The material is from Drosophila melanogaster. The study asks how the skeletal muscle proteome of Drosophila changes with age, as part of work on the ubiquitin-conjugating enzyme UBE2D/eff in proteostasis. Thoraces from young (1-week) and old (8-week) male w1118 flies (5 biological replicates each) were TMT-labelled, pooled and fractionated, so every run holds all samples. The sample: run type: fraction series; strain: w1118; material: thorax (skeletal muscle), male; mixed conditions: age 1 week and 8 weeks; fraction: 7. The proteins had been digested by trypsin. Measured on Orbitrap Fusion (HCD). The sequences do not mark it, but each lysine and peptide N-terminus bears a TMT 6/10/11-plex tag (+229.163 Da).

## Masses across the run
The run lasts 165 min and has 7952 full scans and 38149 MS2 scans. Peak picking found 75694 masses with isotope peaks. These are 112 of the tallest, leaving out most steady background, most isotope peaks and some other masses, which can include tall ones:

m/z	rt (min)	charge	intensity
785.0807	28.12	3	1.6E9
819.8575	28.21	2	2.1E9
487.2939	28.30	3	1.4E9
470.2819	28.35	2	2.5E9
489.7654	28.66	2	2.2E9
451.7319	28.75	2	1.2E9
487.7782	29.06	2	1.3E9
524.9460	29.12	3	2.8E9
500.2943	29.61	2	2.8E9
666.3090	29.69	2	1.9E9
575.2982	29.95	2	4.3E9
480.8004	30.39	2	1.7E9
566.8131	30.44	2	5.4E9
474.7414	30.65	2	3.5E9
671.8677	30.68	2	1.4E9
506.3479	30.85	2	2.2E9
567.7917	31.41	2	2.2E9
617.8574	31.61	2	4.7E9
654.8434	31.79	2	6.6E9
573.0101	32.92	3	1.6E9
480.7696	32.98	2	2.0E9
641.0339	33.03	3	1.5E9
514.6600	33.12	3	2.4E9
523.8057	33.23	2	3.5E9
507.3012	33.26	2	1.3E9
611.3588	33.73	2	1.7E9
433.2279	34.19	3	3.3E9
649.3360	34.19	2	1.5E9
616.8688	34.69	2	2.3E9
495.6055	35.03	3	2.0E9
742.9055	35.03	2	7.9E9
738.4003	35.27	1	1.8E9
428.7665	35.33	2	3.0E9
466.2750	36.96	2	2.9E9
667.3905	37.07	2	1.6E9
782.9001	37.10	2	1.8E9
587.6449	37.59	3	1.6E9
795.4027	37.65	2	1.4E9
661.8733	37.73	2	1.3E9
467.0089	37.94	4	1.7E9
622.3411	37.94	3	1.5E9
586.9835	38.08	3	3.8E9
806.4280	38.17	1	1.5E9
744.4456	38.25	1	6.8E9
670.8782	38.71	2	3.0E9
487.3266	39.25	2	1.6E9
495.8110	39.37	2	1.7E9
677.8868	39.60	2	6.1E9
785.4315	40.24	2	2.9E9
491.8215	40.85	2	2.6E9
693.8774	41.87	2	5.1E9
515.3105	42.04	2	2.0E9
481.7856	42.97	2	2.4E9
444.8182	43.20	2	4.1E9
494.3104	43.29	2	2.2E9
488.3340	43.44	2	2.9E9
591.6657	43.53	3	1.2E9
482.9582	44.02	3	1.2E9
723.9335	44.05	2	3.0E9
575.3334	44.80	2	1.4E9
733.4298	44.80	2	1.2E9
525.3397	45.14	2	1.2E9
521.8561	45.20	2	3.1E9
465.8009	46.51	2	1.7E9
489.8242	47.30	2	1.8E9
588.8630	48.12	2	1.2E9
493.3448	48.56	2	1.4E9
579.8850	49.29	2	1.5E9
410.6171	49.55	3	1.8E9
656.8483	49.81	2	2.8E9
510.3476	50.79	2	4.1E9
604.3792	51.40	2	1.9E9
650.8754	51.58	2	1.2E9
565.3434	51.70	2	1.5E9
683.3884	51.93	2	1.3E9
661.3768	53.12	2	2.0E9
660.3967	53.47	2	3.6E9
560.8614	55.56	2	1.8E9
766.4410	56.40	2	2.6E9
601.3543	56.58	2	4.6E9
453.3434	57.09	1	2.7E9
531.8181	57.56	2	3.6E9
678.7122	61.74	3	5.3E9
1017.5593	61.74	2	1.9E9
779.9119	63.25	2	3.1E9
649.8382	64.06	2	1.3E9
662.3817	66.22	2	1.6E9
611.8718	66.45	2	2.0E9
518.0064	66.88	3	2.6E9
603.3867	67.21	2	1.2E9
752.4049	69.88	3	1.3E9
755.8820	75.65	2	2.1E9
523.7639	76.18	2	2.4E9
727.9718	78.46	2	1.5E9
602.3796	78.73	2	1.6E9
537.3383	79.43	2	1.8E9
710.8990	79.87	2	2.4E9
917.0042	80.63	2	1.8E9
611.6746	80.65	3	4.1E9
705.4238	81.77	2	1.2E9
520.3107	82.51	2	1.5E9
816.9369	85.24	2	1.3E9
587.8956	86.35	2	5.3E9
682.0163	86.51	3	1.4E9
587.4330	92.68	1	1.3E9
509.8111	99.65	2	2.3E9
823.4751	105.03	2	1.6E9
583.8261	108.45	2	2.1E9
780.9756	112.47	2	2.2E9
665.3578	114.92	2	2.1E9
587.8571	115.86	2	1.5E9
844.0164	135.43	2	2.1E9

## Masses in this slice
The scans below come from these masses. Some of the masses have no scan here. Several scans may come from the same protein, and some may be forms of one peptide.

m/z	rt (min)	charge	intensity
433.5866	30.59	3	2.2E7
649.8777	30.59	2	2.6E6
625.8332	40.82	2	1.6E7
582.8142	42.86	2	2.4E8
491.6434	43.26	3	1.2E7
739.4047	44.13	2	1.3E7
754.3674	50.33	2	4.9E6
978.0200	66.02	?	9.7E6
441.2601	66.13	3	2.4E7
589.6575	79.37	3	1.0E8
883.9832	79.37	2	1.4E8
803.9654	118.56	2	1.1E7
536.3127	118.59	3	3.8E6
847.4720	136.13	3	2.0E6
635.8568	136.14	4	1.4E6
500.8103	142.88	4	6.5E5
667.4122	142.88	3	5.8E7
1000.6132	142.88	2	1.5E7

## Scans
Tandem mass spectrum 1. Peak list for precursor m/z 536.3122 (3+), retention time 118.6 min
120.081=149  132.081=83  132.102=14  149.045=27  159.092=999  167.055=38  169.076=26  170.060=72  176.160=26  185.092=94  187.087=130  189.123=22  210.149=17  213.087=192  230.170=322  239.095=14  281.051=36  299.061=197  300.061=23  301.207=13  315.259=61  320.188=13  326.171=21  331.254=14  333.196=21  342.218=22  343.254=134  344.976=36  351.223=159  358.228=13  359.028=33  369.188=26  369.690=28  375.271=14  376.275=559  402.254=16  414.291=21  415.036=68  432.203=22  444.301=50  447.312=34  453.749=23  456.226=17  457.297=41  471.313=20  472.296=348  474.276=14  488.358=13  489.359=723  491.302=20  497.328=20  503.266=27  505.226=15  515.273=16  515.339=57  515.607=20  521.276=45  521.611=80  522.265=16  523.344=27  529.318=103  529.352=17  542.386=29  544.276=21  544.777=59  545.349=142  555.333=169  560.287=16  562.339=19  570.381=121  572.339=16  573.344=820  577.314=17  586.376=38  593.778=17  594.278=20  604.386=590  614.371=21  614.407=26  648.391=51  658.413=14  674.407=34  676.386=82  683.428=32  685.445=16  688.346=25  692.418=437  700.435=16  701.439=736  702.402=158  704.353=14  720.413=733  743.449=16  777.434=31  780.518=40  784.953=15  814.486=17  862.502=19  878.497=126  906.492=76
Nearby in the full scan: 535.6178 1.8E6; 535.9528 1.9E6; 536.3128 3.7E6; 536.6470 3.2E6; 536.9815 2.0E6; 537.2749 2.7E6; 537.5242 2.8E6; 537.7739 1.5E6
Candidate peptides:
* LETFWPDLK (confidence 99%)
From: RE50319p (RNaseX25, Q5U199)
Fragment assignments: 159.092 is immonium W, 573.344 is b3, 701.439 is y4, 720.413 is b4, 489.359 is y2, 604.386 is y3, 376.275 is y1, 692.418 is a4, 472.296 is b2, 230.170 is whole tag, 213.087 is internal-PD, 555.333 is b3-H2O, 351.223 is y4^2, 702.402 is b4-H2O, 120.081 is immonium F, 545.349 is a3, 343.254 is b1, 878.497 is a5, 185.092 is internal-PD-CO, 906.492 is b5, 315.259 is a1, 444.301 is a2, 586.376 is y3-H2O, 683.428 is y4-H2O, 342.218 is y4-H2O^2, 326.171 is internal-PDL

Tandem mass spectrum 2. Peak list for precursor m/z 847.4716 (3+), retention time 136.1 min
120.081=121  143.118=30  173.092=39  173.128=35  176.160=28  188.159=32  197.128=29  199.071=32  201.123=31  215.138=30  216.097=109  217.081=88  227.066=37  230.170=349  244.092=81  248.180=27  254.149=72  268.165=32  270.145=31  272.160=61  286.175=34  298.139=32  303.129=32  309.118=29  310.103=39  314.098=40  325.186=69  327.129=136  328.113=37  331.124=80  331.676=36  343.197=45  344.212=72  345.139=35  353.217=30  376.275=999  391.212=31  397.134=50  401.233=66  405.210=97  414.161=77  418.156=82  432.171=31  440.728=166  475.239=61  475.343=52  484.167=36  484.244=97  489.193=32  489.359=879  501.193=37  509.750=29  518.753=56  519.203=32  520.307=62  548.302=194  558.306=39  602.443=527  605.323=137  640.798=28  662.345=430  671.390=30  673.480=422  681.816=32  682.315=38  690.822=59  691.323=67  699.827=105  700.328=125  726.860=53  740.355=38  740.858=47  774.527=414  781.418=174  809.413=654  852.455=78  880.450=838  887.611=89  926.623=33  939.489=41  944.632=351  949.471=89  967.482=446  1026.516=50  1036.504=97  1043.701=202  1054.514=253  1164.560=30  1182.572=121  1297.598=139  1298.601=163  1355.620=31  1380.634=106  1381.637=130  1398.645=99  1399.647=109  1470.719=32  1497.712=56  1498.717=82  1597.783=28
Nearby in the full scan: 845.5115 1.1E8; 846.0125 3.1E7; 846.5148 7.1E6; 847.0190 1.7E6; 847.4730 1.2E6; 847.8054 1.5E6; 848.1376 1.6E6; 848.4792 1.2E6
Candidate peptides:
* NGFGGFASSQDTVVGLTALIK (confidence 90%)
From: TEP1-F (Tep4, M9PDR0)
Fragment assignments: 376.275 is y1, 489.359 is y2, 880.450 is b7, 809.413 is b6, 602.443 is y3, 967.482 is b8, 662.345 is b5, 673.480 is y4, 774.527 is y5, 944.632 is y7, 230.170 is whole tag, 1054.514 is b9, 1043.701 is y8, 548.302 is b3, 781.418 is a6, 1298.601 is b11+i, 1297.598 is b11, 605.323 is b4, 327.129 is internal-QDT-H2O, 1381.637 is b12-H2O+i, 1182.572 is b10, 120.081 is immonium F, 1399.647 is b12+i, 216.097 is internal-SQ, 1380.634 is b12-H2O, 1398.645 is b12, 1036.504 is b9-H2O, 887.611 is y6, 949.471 is b8-H2O, 217.081 is internal-DT, 1498.717 is b13+i, 418.156 is internal-SSQD, 244.092 is internal-QD, 331.124 is internal-SQD, 852.455 is a7, 254.149 is internal-GLT-H2O, 344.212 is b1, 401.233 is b2, 520.307 is a3, 272.160 is internal-GLT, 1497.712 is b13, 1026.516 is a9, 343.197 is internal-GLTA, 939.489 is a8, 173.092 is internal-TA, 173.128 is internal-TV-CO, 345.139 is internal-QDT, 286.175 is internal-LTA, 926.623 is y7-H2O, 199.071 is internal-DT-H2O, 303.129 is internal-SSQ, 268.165 is internal-LTA-H2O, 201.123 is internal-TV, 432.171 is internal-SQDT, 215.138 is internal-LT, 1164.560 is b10-H2O, 197.128 is internal-LT-H2O

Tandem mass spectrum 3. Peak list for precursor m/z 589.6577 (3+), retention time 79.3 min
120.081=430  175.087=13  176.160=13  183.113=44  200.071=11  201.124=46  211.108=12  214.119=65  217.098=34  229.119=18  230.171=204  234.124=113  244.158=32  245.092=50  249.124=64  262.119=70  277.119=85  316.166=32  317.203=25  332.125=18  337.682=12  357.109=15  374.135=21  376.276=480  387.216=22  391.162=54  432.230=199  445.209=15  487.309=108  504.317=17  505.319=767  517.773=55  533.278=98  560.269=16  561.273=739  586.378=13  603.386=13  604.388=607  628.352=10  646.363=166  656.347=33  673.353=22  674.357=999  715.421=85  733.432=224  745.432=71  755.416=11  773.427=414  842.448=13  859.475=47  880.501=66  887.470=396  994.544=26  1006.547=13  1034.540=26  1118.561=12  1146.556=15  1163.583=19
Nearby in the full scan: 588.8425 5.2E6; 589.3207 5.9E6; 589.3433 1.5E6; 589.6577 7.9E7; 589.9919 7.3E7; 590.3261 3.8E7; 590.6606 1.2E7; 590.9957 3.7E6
Candidate peptides:
* SDELVNFEVEK (confidence 99%)
From: TEP1-F (Tep4, M9PDR0)
Fragment assignments: 674.357 is b4, 505.319 is y2, 561.273 is b3, 604.388 is y3, 376.276 is y1, 120.081 is immonium F, 773.427 is b5, 887.470 is b6, 733.432 is y4, 230.171 is whole tag, 432.230 is b2, 646.363 is a4, 234.124 is internal-NF-CO, 487.309 is y2-H2O, 533.278 is a3, 277.119 is internal-FE, 715.421 is y4-H2O, 745.432 is a5, 262.119 is internal-NF, 880.501 is y5, 214.119 is internal-VN, 249.124 is internal-FE-CO, 391.162 is internal-NFE, 859.475 is a6, 201.124 is internal-EV-CO, 656.347 is b4-H2O, 244.158 is y2-H2O^2, 994.544 is y6, 1034.540 is b7, 317.203 is b1, 1163.583 is b8, 229.119 is internal-EV, 1146.556 is b8-NH3, 1006.547 is a7, 586.378 is y3-H2O, 211.108 is internal-EV-H2O, 755.416 is b5-H2O

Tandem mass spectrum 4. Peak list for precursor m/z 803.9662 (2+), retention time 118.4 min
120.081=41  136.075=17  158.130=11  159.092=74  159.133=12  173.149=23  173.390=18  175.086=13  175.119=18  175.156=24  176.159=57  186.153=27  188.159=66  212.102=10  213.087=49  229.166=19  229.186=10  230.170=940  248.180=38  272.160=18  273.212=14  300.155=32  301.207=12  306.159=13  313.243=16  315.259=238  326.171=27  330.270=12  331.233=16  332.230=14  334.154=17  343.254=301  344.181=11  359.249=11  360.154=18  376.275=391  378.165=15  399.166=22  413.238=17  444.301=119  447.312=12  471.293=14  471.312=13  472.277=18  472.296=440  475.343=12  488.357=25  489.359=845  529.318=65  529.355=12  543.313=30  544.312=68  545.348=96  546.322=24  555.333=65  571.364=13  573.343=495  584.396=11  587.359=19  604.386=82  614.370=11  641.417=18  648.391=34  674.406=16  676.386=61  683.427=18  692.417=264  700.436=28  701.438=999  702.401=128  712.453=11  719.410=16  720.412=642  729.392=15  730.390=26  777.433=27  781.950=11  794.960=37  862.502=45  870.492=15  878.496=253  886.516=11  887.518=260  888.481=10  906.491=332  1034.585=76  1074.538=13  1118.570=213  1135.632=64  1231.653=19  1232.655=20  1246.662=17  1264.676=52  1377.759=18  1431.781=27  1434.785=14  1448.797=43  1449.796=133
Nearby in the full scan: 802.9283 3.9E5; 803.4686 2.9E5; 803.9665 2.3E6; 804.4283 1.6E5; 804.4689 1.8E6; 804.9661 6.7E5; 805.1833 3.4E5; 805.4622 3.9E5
Same neutral mass as scan 1, at another charge and at about the same time. Recurring here: that scan's b2, b3, b4, b5, y1, y2, y3 and y4.
Candidate peptides:
* LETFWPDLK (confidence 99%)
From: RE50319p (RNaseX25, Q5U199)
Fragment assignments: 701.438 is y4, 230.170 is whole tag, 489.359 is y2, 720.412 is b4, 573.343 is b3, 472.296 is b2, 376.275 is y1, 906.491 is b5, 343.254 is b1, 692.417 is a4, 887.518 is y5, 878.496 is a5, 315.259 is a1, 1118.570 is b7, 702.401 is b4-H2O, 444.301 is a2, 545.348 is a3, 604.386 is y3, 1034.585 is y6, 159.092 is immonium W, 555.333 is b3-H2O, 1135.632 is y7, 1264.676 is y8, 213.087 is internal-PD, 120.081 is immonium F, 794.960 is prec-H2O^2, 326.171 is internal-PDL, 399.166 is internal-WPD, 1232.655 is b8+i, 587.359 is y3-NH3, 1231.653 is b8, 360.154 is internal-ETF-H2O, 683.427 is y4-H2O, 1246.662 is y8-H2O, 334.154 is internal-FW, 378.165 is internal-ETF, 870.492 is y5-NH3, 306.159 is internal-FW-CO, 359.249 is y1-NH3, 888.481 is b5-H2O

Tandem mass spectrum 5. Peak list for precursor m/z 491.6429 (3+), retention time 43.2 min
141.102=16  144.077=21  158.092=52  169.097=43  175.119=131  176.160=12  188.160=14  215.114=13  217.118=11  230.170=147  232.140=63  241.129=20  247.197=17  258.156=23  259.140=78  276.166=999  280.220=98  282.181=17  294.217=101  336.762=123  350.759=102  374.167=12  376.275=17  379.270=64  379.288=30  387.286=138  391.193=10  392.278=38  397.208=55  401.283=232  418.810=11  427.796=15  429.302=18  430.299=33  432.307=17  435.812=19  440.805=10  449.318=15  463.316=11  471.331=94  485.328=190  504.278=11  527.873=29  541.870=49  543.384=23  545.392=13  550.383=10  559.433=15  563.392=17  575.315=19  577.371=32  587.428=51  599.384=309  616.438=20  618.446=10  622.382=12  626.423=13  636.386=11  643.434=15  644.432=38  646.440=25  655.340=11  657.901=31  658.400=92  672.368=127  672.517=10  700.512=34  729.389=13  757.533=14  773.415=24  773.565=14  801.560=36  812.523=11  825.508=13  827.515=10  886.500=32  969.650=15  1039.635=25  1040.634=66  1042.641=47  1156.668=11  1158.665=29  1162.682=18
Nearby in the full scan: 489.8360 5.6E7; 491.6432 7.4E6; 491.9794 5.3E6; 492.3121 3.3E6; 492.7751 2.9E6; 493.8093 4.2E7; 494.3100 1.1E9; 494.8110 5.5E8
Candidate peptides:
* KLTPALDTR (confidence 99%)
From: TEP1-F (Tep4, M9PDR0)
Fragment assignments: 276.166 is y2, 599.384 is b7^2, 401.283 is b3^2, 485.328 is b5^2, 230.170 is whole tag, 175.119 is y1, 672.368 is y6, 350.759 is b2^2, 294.217 is b1^2, 259.140 is y2-NH3, 397.208 is internal-PALD, 158.092 is y1-NH3, 587.428 is b1, 541.870 is b6^2, 169.097 is internal-PA, 392.278 is b3-H2O^2, 801.560 is b3, 700.512 is b2, 886.500 is y8, 773.415 is y7, 258.156 is y2-H2O, 575.315 is y5, 282.181 is internal-PAL, 141.102 is internal-PA-CO, 969.650 is b5, 559.433 is a1, 773.565 is a3, 374.167 is y3-NH3, 655.340 is y6-NH3, 504.278 is y4, 672.517 is a2, 391.193 is y3, 440.805 is b4-H2O^2

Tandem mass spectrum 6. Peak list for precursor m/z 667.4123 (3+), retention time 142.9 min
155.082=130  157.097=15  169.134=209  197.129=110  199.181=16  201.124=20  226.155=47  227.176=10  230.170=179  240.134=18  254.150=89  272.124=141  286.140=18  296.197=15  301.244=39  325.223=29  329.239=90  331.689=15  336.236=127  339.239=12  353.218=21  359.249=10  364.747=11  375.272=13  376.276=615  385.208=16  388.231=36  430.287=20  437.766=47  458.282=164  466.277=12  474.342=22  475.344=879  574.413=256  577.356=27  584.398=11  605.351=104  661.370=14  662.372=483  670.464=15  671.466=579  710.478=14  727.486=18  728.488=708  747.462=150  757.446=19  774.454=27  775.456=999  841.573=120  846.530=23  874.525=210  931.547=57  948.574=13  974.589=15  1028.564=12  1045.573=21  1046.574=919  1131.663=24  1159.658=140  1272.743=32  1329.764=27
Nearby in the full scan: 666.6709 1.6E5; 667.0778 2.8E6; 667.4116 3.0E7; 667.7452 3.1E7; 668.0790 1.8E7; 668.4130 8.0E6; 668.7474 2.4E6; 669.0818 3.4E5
Candidate peptides:
* VEFGLVGDLLGPVVK (confidence 99%)
From: TEP1-F (Tep4, M9PDR0)
Fragment assignments: 775.456 is b5, 1046.574 is b8, 475.344 is y2, 728.488 is y5, 376.276 is y1, 671.466 is y4, 662.372 is b4, 574.413 is y3, 874.525 is b6, 169.134 is internal-PV-CO, 230.170 is whole tag, 458.282 is b2, 747.462 is a5, 272.124 is internal-VGD, 1159.658 is b9, 155.082 is internal-GP, 336.236 is y4^2, 841.573 is y6, 197.129 is internal-PV, 605.351 is b3, 329.239 is b1, 254.150 is internal-GPV, 931.547 is b7, 301.244 is a1, 1272.743 is b10, 577.356 is a3, 1329.764 is b11, 1131.663 is a9, 846.530 is a6, 353.218 is internal-GPVV, 430.287 is a2, 757.446 is b5-H2O, 286.140 is internal-GDL, 199.181 is internal-LL-CO, 385.208 is internal-LVGD, 157.097 is internal-VG, 296.197 is internal-PVV, 1028.564 is b8-H2O, 364.747 is y5^2, 359.249 is y1-NH3, 227.176 is internal-LL

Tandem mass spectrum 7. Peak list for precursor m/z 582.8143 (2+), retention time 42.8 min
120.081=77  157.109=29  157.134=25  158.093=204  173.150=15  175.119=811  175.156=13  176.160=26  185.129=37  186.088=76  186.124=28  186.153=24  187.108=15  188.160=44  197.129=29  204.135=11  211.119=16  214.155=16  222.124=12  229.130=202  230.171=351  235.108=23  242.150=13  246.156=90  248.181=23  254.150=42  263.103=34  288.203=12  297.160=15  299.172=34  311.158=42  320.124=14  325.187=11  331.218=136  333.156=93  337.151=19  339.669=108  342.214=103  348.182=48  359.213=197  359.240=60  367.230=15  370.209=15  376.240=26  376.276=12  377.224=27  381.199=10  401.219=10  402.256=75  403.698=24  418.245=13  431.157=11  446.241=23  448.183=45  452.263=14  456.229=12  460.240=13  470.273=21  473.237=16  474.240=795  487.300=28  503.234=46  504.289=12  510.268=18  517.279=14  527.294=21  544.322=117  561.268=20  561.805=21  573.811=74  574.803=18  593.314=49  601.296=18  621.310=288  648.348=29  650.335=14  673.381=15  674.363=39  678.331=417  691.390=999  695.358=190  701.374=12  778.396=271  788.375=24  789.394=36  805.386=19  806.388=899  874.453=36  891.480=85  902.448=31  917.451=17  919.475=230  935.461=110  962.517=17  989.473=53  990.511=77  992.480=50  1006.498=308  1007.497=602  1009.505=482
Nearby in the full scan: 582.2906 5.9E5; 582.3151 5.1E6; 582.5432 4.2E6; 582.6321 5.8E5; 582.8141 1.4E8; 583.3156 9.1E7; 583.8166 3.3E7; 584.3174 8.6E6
Candidate peptides:
* EDFGQLAR (confidence 99%)
From: Esterase-6 (Est-6, P08171)
Fragment assignments: 691.390 is y6, 806.388 is b5, 175.119 is y1, 474.240 is b2, 678.331 is b4, 230.171 is whole tag, 621.310 is b3, 778.396 is a5, 919.475 is b6, 158.093 is y1-NH3, 229.130 is y2-NH3, 359.213 is b1, 331.218 is a1, 544.322 is y5, 342.214 is y3-NH3, 333.156 is internal-FGQ, 246.156 is y2, 891.480 is a6, 120.081 is immonium F, 990.511 is b7, 186.088 is internal-GQ, 573.811 is prec-H2O^2, 359.240 is y3, 593.314 is a3, 448.183 is internal-DFGQ, 674.363 is y6-NH3, 185.129 is internal-LA, 789.394 is y7-NH3, 263.103 is internal-DF, 299.172 is internal-GQL, 902.448 is b6-NH3, 157.109 is y1-H2O, 487.300 is y4, 157.134 is internal-LA-CO, 788.375 is b5-H2O, 235.108 is internal-DF-CO, 446.241 is a2, 527.294 is y5-NH3, 470.273 is y4-NH3, 962.517 is a7, 214.155 is internal-QL-CO, 370.209 is internal-GQLA, 650.335 is a4, 320.124 is internal-DFG, 242.150 is internal-QL, 456.229 is b2-H2O

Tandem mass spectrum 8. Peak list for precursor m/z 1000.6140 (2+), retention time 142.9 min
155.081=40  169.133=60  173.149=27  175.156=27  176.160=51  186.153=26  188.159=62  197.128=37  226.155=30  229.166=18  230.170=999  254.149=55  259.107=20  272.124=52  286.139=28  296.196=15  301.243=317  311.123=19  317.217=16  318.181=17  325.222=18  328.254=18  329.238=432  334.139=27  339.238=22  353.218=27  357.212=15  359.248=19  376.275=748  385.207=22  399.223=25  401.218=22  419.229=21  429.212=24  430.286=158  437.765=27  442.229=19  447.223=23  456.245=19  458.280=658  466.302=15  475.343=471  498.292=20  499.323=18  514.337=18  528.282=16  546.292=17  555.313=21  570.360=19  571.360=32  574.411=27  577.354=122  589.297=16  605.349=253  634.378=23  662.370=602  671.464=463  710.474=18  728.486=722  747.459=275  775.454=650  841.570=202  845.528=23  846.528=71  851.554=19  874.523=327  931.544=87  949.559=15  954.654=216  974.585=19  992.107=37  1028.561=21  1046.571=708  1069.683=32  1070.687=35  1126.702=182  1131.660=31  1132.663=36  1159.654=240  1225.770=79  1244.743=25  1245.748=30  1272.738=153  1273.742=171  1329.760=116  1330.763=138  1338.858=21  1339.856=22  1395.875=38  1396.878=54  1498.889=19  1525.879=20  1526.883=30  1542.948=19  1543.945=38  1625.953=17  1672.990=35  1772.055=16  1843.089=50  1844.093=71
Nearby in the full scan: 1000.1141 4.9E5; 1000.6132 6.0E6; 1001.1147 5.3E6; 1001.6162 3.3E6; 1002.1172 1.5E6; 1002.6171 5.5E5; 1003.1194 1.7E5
Same neutral mass as scan 6, at another charge and at about the same time. Shared peaks include that scan's b10, b11, y1, y2, y3, y4, y5 and y6.
Candidate peptides:
* VEFGLVGDLLGPVVK (confidence 99%)
From: TEP1-F (Tep4, M9PDR0)
Fragment assignments: 230.170 is whole tag, 376.275 is y1, 728.486 is y5, 1046.571 is b8, 458.280 is b2, 775.454 is b5, 662.370 is b4, 475.343 is y2, 671.464 is y4, 329.238 is b1, 874.523 is b6, 301.243 is a1, 747.459 is a5, 605.349 is b3, 1159.654 is b9, 954.654 is y7, 841.570 is y6, 1126.702 is y9, 1273.742 is b10+i, 430.286 is a2, 1272.738 is b10, 1330.763 is b11+i, 577.354 is a3, 1329.760 is b11, 931.544 is b7, 1225.770 is y10, 846.528 is a6, 169.133 is internal-PV-CO, 254.149 is internal-GPV, 1396.878 is y12+i, 272.124 is internal-VGD, 155.081 is internal-GP, 1395.875 is y12, 992.107 is prec-NH3^2, 197.128 is internal-PV, 1132.663 is a9+i, 1070.687 is y8+i, 1069.683 is y8, 1131.660 is a9, 1526.883 is b13+i, 1245.748 is a10+i, 286.139 is internal-GDL, 574.411 is y3, 334.139 is internal-EFG, 353.218 is internal-GPVV, 1244.743 is a10, 399.223 is internal-GDLL, 447.223 is internal-EFGL, 634.378 is a4, 1339.856 is y11+i, 385.207 is internal-LVGD, 1028.561 is b8-H2O, 1338.858 is y11, 1525.879 is b13, 359.248 is y1-NH3, 1542.948 is y13, 318.181 is internal-FGL, 296.196 is internal-PVV

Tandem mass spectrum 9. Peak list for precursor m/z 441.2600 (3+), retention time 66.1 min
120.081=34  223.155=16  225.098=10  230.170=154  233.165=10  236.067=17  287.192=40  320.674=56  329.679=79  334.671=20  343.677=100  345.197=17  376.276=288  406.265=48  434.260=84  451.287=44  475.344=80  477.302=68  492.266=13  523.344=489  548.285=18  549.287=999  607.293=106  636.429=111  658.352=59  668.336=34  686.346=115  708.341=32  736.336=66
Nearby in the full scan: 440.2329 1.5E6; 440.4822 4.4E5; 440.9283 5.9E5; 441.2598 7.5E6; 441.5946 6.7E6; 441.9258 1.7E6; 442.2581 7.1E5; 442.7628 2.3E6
Candidate peptides:
* GFDHLFK (confidence 99%)
From: LD21953p (Rab35, Q9W5X0)
Fragment assignments: 549.287 is b3, 523.344 is y2, 376.276 is y1, 230.170 is whole tag, 686.346 is b4, 636.429 is y3, 343.677 is b4^2, 434.260 is b2, 658.352 is a4, 406.265 is a2, 287.192 is b1, 120.081 is immonium F, 668.336 is b4-H2O, 334.671 is b4-H2O^2

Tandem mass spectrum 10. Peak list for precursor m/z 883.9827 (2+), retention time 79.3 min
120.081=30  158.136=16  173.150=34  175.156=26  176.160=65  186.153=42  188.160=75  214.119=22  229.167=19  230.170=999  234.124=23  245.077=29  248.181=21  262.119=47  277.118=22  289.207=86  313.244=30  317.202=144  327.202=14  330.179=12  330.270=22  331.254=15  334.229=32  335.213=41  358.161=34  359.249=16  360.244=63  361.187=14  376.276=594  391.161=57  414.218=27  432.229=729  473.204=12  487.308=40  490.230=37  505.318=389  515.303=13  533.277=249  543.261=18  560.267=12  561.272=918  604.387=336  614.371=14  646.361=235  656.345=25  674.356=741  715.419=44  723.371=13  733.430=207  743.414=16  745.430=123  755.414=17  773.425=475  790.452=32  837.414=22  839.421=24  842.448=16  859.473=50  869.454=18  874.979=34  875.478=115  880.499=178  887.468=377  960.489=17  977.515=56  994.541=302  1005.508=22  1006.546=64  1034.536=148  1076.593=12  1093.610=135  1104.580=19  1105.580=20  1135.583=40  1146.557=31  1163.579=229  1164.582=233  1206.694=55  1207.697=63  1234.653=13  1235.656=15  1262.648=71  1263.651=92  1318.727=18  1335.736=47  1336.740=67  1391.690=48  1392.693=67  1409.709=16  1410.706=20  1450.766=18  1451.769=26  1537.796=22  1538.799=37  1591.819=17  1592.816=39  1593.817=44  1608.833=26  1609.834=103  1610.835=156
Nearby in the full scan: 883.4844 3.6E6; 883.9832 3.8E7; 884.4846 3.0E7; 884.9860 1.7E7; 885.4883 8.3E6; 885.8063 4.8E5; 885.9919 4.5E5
Same neutral mass as scan 3, at another charge and at about the same time. Shared peaks include that scan's b7, b8, y1, y2, y3, y4, y5 and y6.
Candidate peptides:
* SDELVNFEVEK (confidence 99%)
From: TEP1-F (Tep4, M9PDR0)
Fragment assignments: 230.170 is whole tag, 561.272 is b3, 674.356 is b4, 432.229 is b2, 376.276 is y1, 773.425 is b5, 505.318 is y2, 887.468 is b6, 604.387 is y3, 994.541 is y6, 533.277 is a3, 646.361 is a4, 1164.582 is b8+i, 1163.579 is b8, 733.430 is y4, 880.499 is y5, 1034.536 is b7, 317.202 is b1, 1093.610 is y7, 745.430 is a5, 875.478 is prec-NH3^2, 1263.651 is b9+i, 289.207 is a1, 1262.648 is b9, 1336.740 is y9+i, 1392.693 is b10+i, 1006.546 is a7, 1207.697 is y8+i, 391.161 is internal-NFE, 977.515 is y6-NH3, 1206.694 is y8, 859.473 is a6, 1391.690 is b10, 262.119 is internal-NF, 1335.736 is y9, 715.419 is y4-H2O, 487.308 is y2-H2O, 1135.583 is a8, 490.230 is internal-VNFE, 874.979 is prec-H2O^2, 358.161 is internal-DEL, 1146.557 is b8-NH3, 120.081 is immonium F, 245.077 is internal-DE, 414.218 is b2-H2O, 1451.769 is y10+i, 656.345 is b4-H2O, 234.124 is internal-NF-CO, 214.119 is internal-VN, 277.118 is internal-FE, 1450.766 is y10, 869.454 is b6-H2O, 543.261 is b3-H2O, 755.414 is b5-H2O, 359.249 is y1-NH3, 1235.656 is a9+i, 327.202 is internal-LVN, 361.187 is internal-VNF, 1234.653 is a9, 1076.593 is y7-NH3

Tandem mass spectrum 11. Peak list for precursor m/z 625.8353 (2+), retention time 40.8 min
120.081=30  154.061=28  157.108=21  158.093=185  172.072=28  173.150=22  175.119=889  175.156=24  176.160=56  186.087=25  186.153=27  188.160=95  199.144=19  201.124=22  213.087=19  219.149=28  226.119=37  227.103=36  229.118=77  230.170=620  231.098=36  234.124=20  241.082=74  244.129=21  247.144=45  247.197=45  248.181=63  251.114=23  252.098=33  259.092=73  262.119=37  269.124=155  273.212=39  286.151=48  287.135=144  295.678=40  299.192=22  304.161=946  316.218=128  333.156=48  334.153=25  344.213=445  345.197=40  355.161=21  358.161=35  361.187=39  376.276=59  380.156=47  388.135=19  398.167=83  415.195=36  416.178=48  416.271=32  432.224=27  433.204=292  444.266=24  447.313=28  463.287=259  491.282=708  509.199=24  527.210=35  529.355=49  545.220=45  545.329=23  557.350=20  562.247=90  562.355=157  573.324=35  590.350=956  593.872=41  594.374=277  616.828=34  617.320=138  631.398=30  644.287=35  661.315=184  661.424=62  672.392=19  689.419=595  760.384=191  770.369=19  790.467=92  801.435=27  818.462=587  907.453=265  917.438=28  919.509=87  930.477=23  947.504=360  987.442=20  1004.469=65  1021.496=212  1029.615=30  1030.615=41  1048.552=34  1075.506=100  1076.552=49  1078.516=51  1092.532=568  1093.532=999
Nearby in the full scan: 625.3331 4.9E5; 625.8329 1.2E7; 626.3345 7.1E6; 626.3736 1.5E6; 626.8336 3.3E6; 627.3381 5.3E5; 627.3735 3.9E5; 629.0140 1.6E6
Candidate peptides:
* NFVVEEER (confidence 99%)
From: 205 kDa microtubule-associated protein (Map205, P23226)
Fragment assignments: 590.350 is b3, 304.161 is y2, 175.119 is y1, 491.282 is b2, 230.170 is whole tag, 689.419 is b4, 818.462 is b5, 344.213 is b1, 947.504 is b6, 433.204 is y3, 907.453 is y7, 463.287 is a2, 760.384 is y6, 158.093 is y1-NH3, 661.315 is y5, 562.355 is a3, 287.135 is y2-NH3, 617.320 is prec-NH3^2, 316.218 is a1, 790.467 is a5, 562.247 is y4, 919.509 is a6, 229.118 is internal-VE, 241.082 is internal-EE-H2O, 259.092 is internal-EE, 661.424 is a4, 1076.552 is b7, 286.151 is y2-H2O, 416.178 is y3-NH3, 247.144 is internal-FV, 545.220 is y4-NH3, 415.195 is y3-H2O, 231.098 is internal-EE-CO, 573.324 is b3-NH3, 358.161 is internal-VEE, 644.287 is y5-NH3, 616.828 is prec-H2O^2, 1048.552 is a7, 120.081 is immonium F, 219.149 is internal-FV-CO, 801.435 is b5-NH3, 930.477 is b6-NH3, 201.124 is internal-VE-CO, 157.108 is y1-H2O, 672.392 is b4-NH3, 199.144 is internal-VV, 388.135 is internal-EEE

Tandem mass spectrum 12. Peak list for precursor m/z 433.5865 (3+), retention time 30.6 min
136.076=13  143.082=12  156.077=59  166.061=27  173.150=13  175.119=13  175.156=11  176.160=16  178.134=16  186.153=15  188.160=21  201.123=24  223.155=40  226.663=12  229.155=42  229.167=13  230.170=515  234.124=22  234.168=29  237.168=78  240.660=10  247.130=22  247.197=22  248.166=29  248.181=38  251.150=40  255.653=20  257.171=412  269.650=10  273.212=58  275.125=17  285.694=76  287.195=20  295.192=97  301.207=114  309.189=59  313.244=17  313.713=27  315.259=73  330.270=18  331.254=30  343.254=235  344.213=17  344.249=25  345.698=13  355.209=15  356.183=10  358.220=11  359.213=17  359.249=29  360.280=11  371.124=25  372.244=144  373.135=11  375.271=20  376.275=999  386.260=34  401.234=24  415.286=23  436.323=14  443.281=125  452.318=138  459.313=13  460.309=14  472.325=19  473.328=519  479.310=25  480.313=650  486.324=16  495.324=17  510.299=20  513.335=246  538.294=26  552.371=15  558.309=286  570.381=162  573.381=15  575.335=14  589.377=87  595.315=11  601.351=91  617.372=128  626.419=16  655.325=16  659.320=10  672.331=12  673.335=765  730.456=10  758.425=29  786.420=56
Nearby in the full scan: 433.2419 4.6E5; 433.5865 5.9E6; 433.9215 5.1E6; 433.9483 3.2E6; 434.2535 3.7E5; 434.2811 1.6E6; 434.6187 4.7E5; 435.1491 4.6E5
Candidate peptides:
* AAADDLHK (confidence 99%)
From: Anion exchange protein (Ndae1, Q8IPI3)
Fragment assignments: 376.275 is y1, 673.335 is b5, 230.170 is whole tag, 257.171 is y2^2, 558.309 is b4, 513.335 is y2, 372.244 is b2, 443.281 is b3, 301.207 is b1, 273.212 is a1, 786.420 is b6, 251.150 is internal-LH, 223.155 is internal-LH-CO, 359.249 is y1-NH3, 758.425 is a6, 313.713 is y3^2, 344.249 is a2, 415.286 is a3, 495.324 is y2-H2O, 626.419 is y3, 655.325 is b5-H2O, 143.082 is internal-AA, 373.135 is internal-AADD

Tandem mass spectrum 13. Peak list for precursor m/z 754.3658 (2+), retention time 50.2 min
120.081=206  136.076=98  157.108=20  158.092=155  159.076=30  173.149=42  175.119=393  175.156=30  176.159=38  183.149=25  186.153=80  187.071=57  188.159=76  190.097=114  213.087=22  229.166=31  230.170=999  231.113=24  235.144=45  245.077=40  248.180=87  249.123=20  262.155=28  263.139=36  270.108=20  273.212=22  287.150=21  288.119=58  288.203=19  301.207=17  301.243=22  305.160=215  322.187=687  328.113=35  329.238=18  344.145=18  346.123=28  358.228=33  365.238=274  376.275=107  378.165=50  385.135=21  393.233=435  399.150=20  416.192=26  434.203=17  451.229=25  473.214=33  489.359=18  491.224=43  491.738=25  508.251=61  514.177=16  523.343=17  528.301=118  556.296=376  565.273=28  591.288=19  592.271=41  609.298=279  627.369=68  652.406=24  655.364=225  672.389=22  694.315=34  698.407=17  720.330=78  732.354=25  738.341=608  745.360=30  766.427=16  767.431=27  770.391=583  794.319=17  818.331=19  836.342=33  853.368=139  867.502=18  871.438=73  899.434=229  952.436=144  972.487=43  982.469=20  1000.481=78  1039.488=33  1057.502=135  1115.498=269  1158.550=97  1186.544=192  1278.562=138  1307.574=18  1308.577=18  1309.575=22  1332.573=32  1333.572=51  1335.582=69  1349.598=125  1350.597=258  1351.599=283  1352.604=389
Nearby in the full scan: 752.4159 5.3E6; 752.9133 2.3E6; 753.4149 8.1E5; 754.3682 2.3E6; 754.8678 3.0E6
Candidate peptides:
* YYVDETGEFR (confidence 99%)
From: TEP1-F (Tep4, M9PDR0)
Fragment assignments: 230.170 is whole tag, 322.187 is y2, 738.341 is y6, 770.391 is b4, 393.233 is b1, 175.119 is y1, 556.296 is b2, 609.298 is y5, 365.238 is a1, 1115.498 is y9, 899.434 is b5, 655.364 is b3, 305.160 is y2-NH3, 120.081 is immonium F, 1186.544 is b8, 158.092 is y1-NH3, 952.436 is y8, 853.368 is y7, 1057.502 is b7, 528.301 is a2, 136.076 is immonium Y, 1158.550 is a8, 720.330 is y6-H2O, 1000.481 is b6, 871.438 is a5, 627.369 is a3, 508.251 is y4, 288.119 is internal-ETG, 187.071 is internal-GE, 378.165 is internal-YVD, 235.144 is internal-YV-CO, 972.487 is a6, 491.224 is y4-NH3, 592.271 is y5-NH3, 245.077 is internal-DE, 263.139 is internal-YV, 328.113 is internal-DET-H2O, 1039.488 is b7-H2O, 836.342 is y7-NH3, 159.076 is internal-TG, 745.360 is prec-H2O^2, 346.123 is internal-DET, 451.229 is y3, 270.108 is internal-ETG-H2O, 157.108 is y1-H2O, 982.469 is b6-H2O, 591.288 is y5-H2O, 344.145 is internal-VDE, 434.203 is y3-NH3

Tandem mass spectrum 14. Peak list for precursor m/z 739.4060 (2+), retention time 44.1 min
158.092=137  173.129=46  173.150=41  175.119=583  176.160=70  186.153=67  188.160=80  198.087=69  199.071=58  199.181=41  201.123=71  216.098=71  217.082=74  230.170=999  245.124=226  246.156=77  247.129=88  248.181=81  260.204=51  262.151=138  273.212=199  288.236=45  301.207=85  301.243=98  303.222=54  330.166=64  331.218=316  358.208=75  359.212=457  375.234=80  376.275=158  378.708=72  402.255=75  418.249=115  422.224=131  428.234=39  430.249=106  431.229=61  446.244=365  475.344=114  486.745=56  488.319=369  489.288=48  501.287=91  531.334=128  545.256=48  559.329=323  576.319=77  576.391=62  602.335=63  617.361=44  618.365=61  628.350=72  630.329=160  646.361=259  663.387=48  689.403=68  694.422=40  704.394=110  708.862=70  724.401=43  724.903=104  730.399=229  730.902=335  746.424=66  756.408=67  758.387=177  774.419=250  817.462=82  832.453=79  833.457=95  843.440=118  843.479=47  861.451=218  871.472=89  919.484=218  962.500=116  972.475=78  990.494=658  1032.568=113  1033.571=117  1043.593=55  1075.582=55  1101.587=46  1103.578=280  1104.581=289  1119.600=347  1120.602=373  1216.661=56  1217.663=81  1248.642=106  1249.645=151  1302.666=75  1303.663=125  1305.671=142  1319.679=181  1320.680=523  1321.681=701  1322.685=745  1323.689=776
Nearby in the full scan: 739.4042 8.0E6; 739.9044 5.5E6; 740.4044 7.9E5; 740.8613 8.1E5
Candidate peptides:
* ESLSQSELISR (confidence 99%)
From: Diphthine--ammonia ligase (Dph6, Q8MRI4)
Fragment assignments: 230.170 is whole tag, 990.494 is b7, 175.119 is y1, 359.212 is b1, 1120.602 is y10+i, 488.319 is y4, 446.244 is b2, 1119.600 is y10, 730.902 is prec-H2O^2+i, 559.329 is b3, 331.218 is a1, 1104.581 is b8+i, 1103.578 is b8, 646.361 is b4, 774.419 is b5, 730.399 is prec-H2O^2, 245.124 is y2-NH3, 919.484 is y8, 861.451 is b6, 262.151 is y2, 158.092 is y1-NH3, 531.334 is a3, 843.440 is b6-H2O, 1033.571 is y9+i, 962.500 is a7, 418.249 is a2, 1032.568 is y9, 704.394 is y6, 833.457 is a6, 1217.663 is b9+i, 375.234 is y3, 832.453 is y7, 972.475 is b7-H2O, 358.208 is y3-NH3, 217.082 is internal-SE, 628.350 is b4-H2O, 216.098 is internal-SQ, 201.123 is internal-SL, 198.087 is internal-SQ-H2O, 756.408 is b5-H2O, 746.424 is a5, 330.166 is internal-SEL, 618.365 is a4, 199.071 is internal-SE-H2O, 1216.661 is b9, 1075.582 is a8, 173.129 is internal-SL-CO, 1101.587 is y10-H2O, 617.361 is y5, 428.234 is b2-H2O

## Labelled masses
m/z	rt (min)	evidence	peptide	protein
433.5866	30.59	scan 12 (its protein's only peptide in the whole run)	AAADDLHK	Ndae1 (rests on one peptide)
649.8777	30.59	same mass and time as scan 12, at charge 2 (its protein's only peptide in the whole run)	AAADDLHK	Ndae1 (rests on one peptide)
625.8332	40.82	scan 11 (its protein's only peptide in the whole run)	NFVVEEER	Map205 (rests on one peptide)
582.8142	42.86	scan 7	EDFGQLAR	Est-6
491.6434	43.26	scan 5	KLTPALDTR	Tep4
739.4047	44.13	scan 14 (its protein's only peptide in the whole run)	ESLSQSELISR	Dph6 (rests on one peptide)
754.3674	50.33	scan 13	YYVDETGEFR	Tep4
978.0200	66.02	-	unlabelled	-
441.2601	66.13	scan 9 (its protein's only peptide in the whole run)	GFDHLFK	Rab35 (rests on one peptide)
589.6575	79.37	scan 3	SDELVNFEVEK	Tep4
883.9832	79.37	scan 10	SDELVNFEVEK	Tep4
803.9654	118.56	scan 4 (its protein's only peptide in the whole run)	LETFWPDLK	RNaseX25 (rests on one peptide)
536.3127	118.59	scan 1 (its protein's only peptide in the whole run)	LETFWPDLK	RNaseX25 (rests on one peptide)
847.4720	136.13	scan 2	NGFGGFASSQDTVVGLTALIK	Tep4
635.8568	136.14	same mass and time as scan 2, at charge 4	NGFGGFASSQDTVVGLTALIK	Tep4
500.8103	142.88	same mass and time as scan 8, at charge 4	VEFGLVGDLLGPVVK	Tep4
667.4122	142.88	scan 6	VEFGLVGDLLGPVVK	Tep4
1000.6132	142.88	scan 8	VEFGLVGDLLGPVVK	Tep4

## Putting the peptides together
- Scans 2, 3, 5, 6, 8, 10 and 13: 5 peptides of TEP1-F (Tep4, M9PDR0). These scans cover residues 232-242, 591-600, 970-984, 1019-1027 and 1258-1278 of its 1498 residues.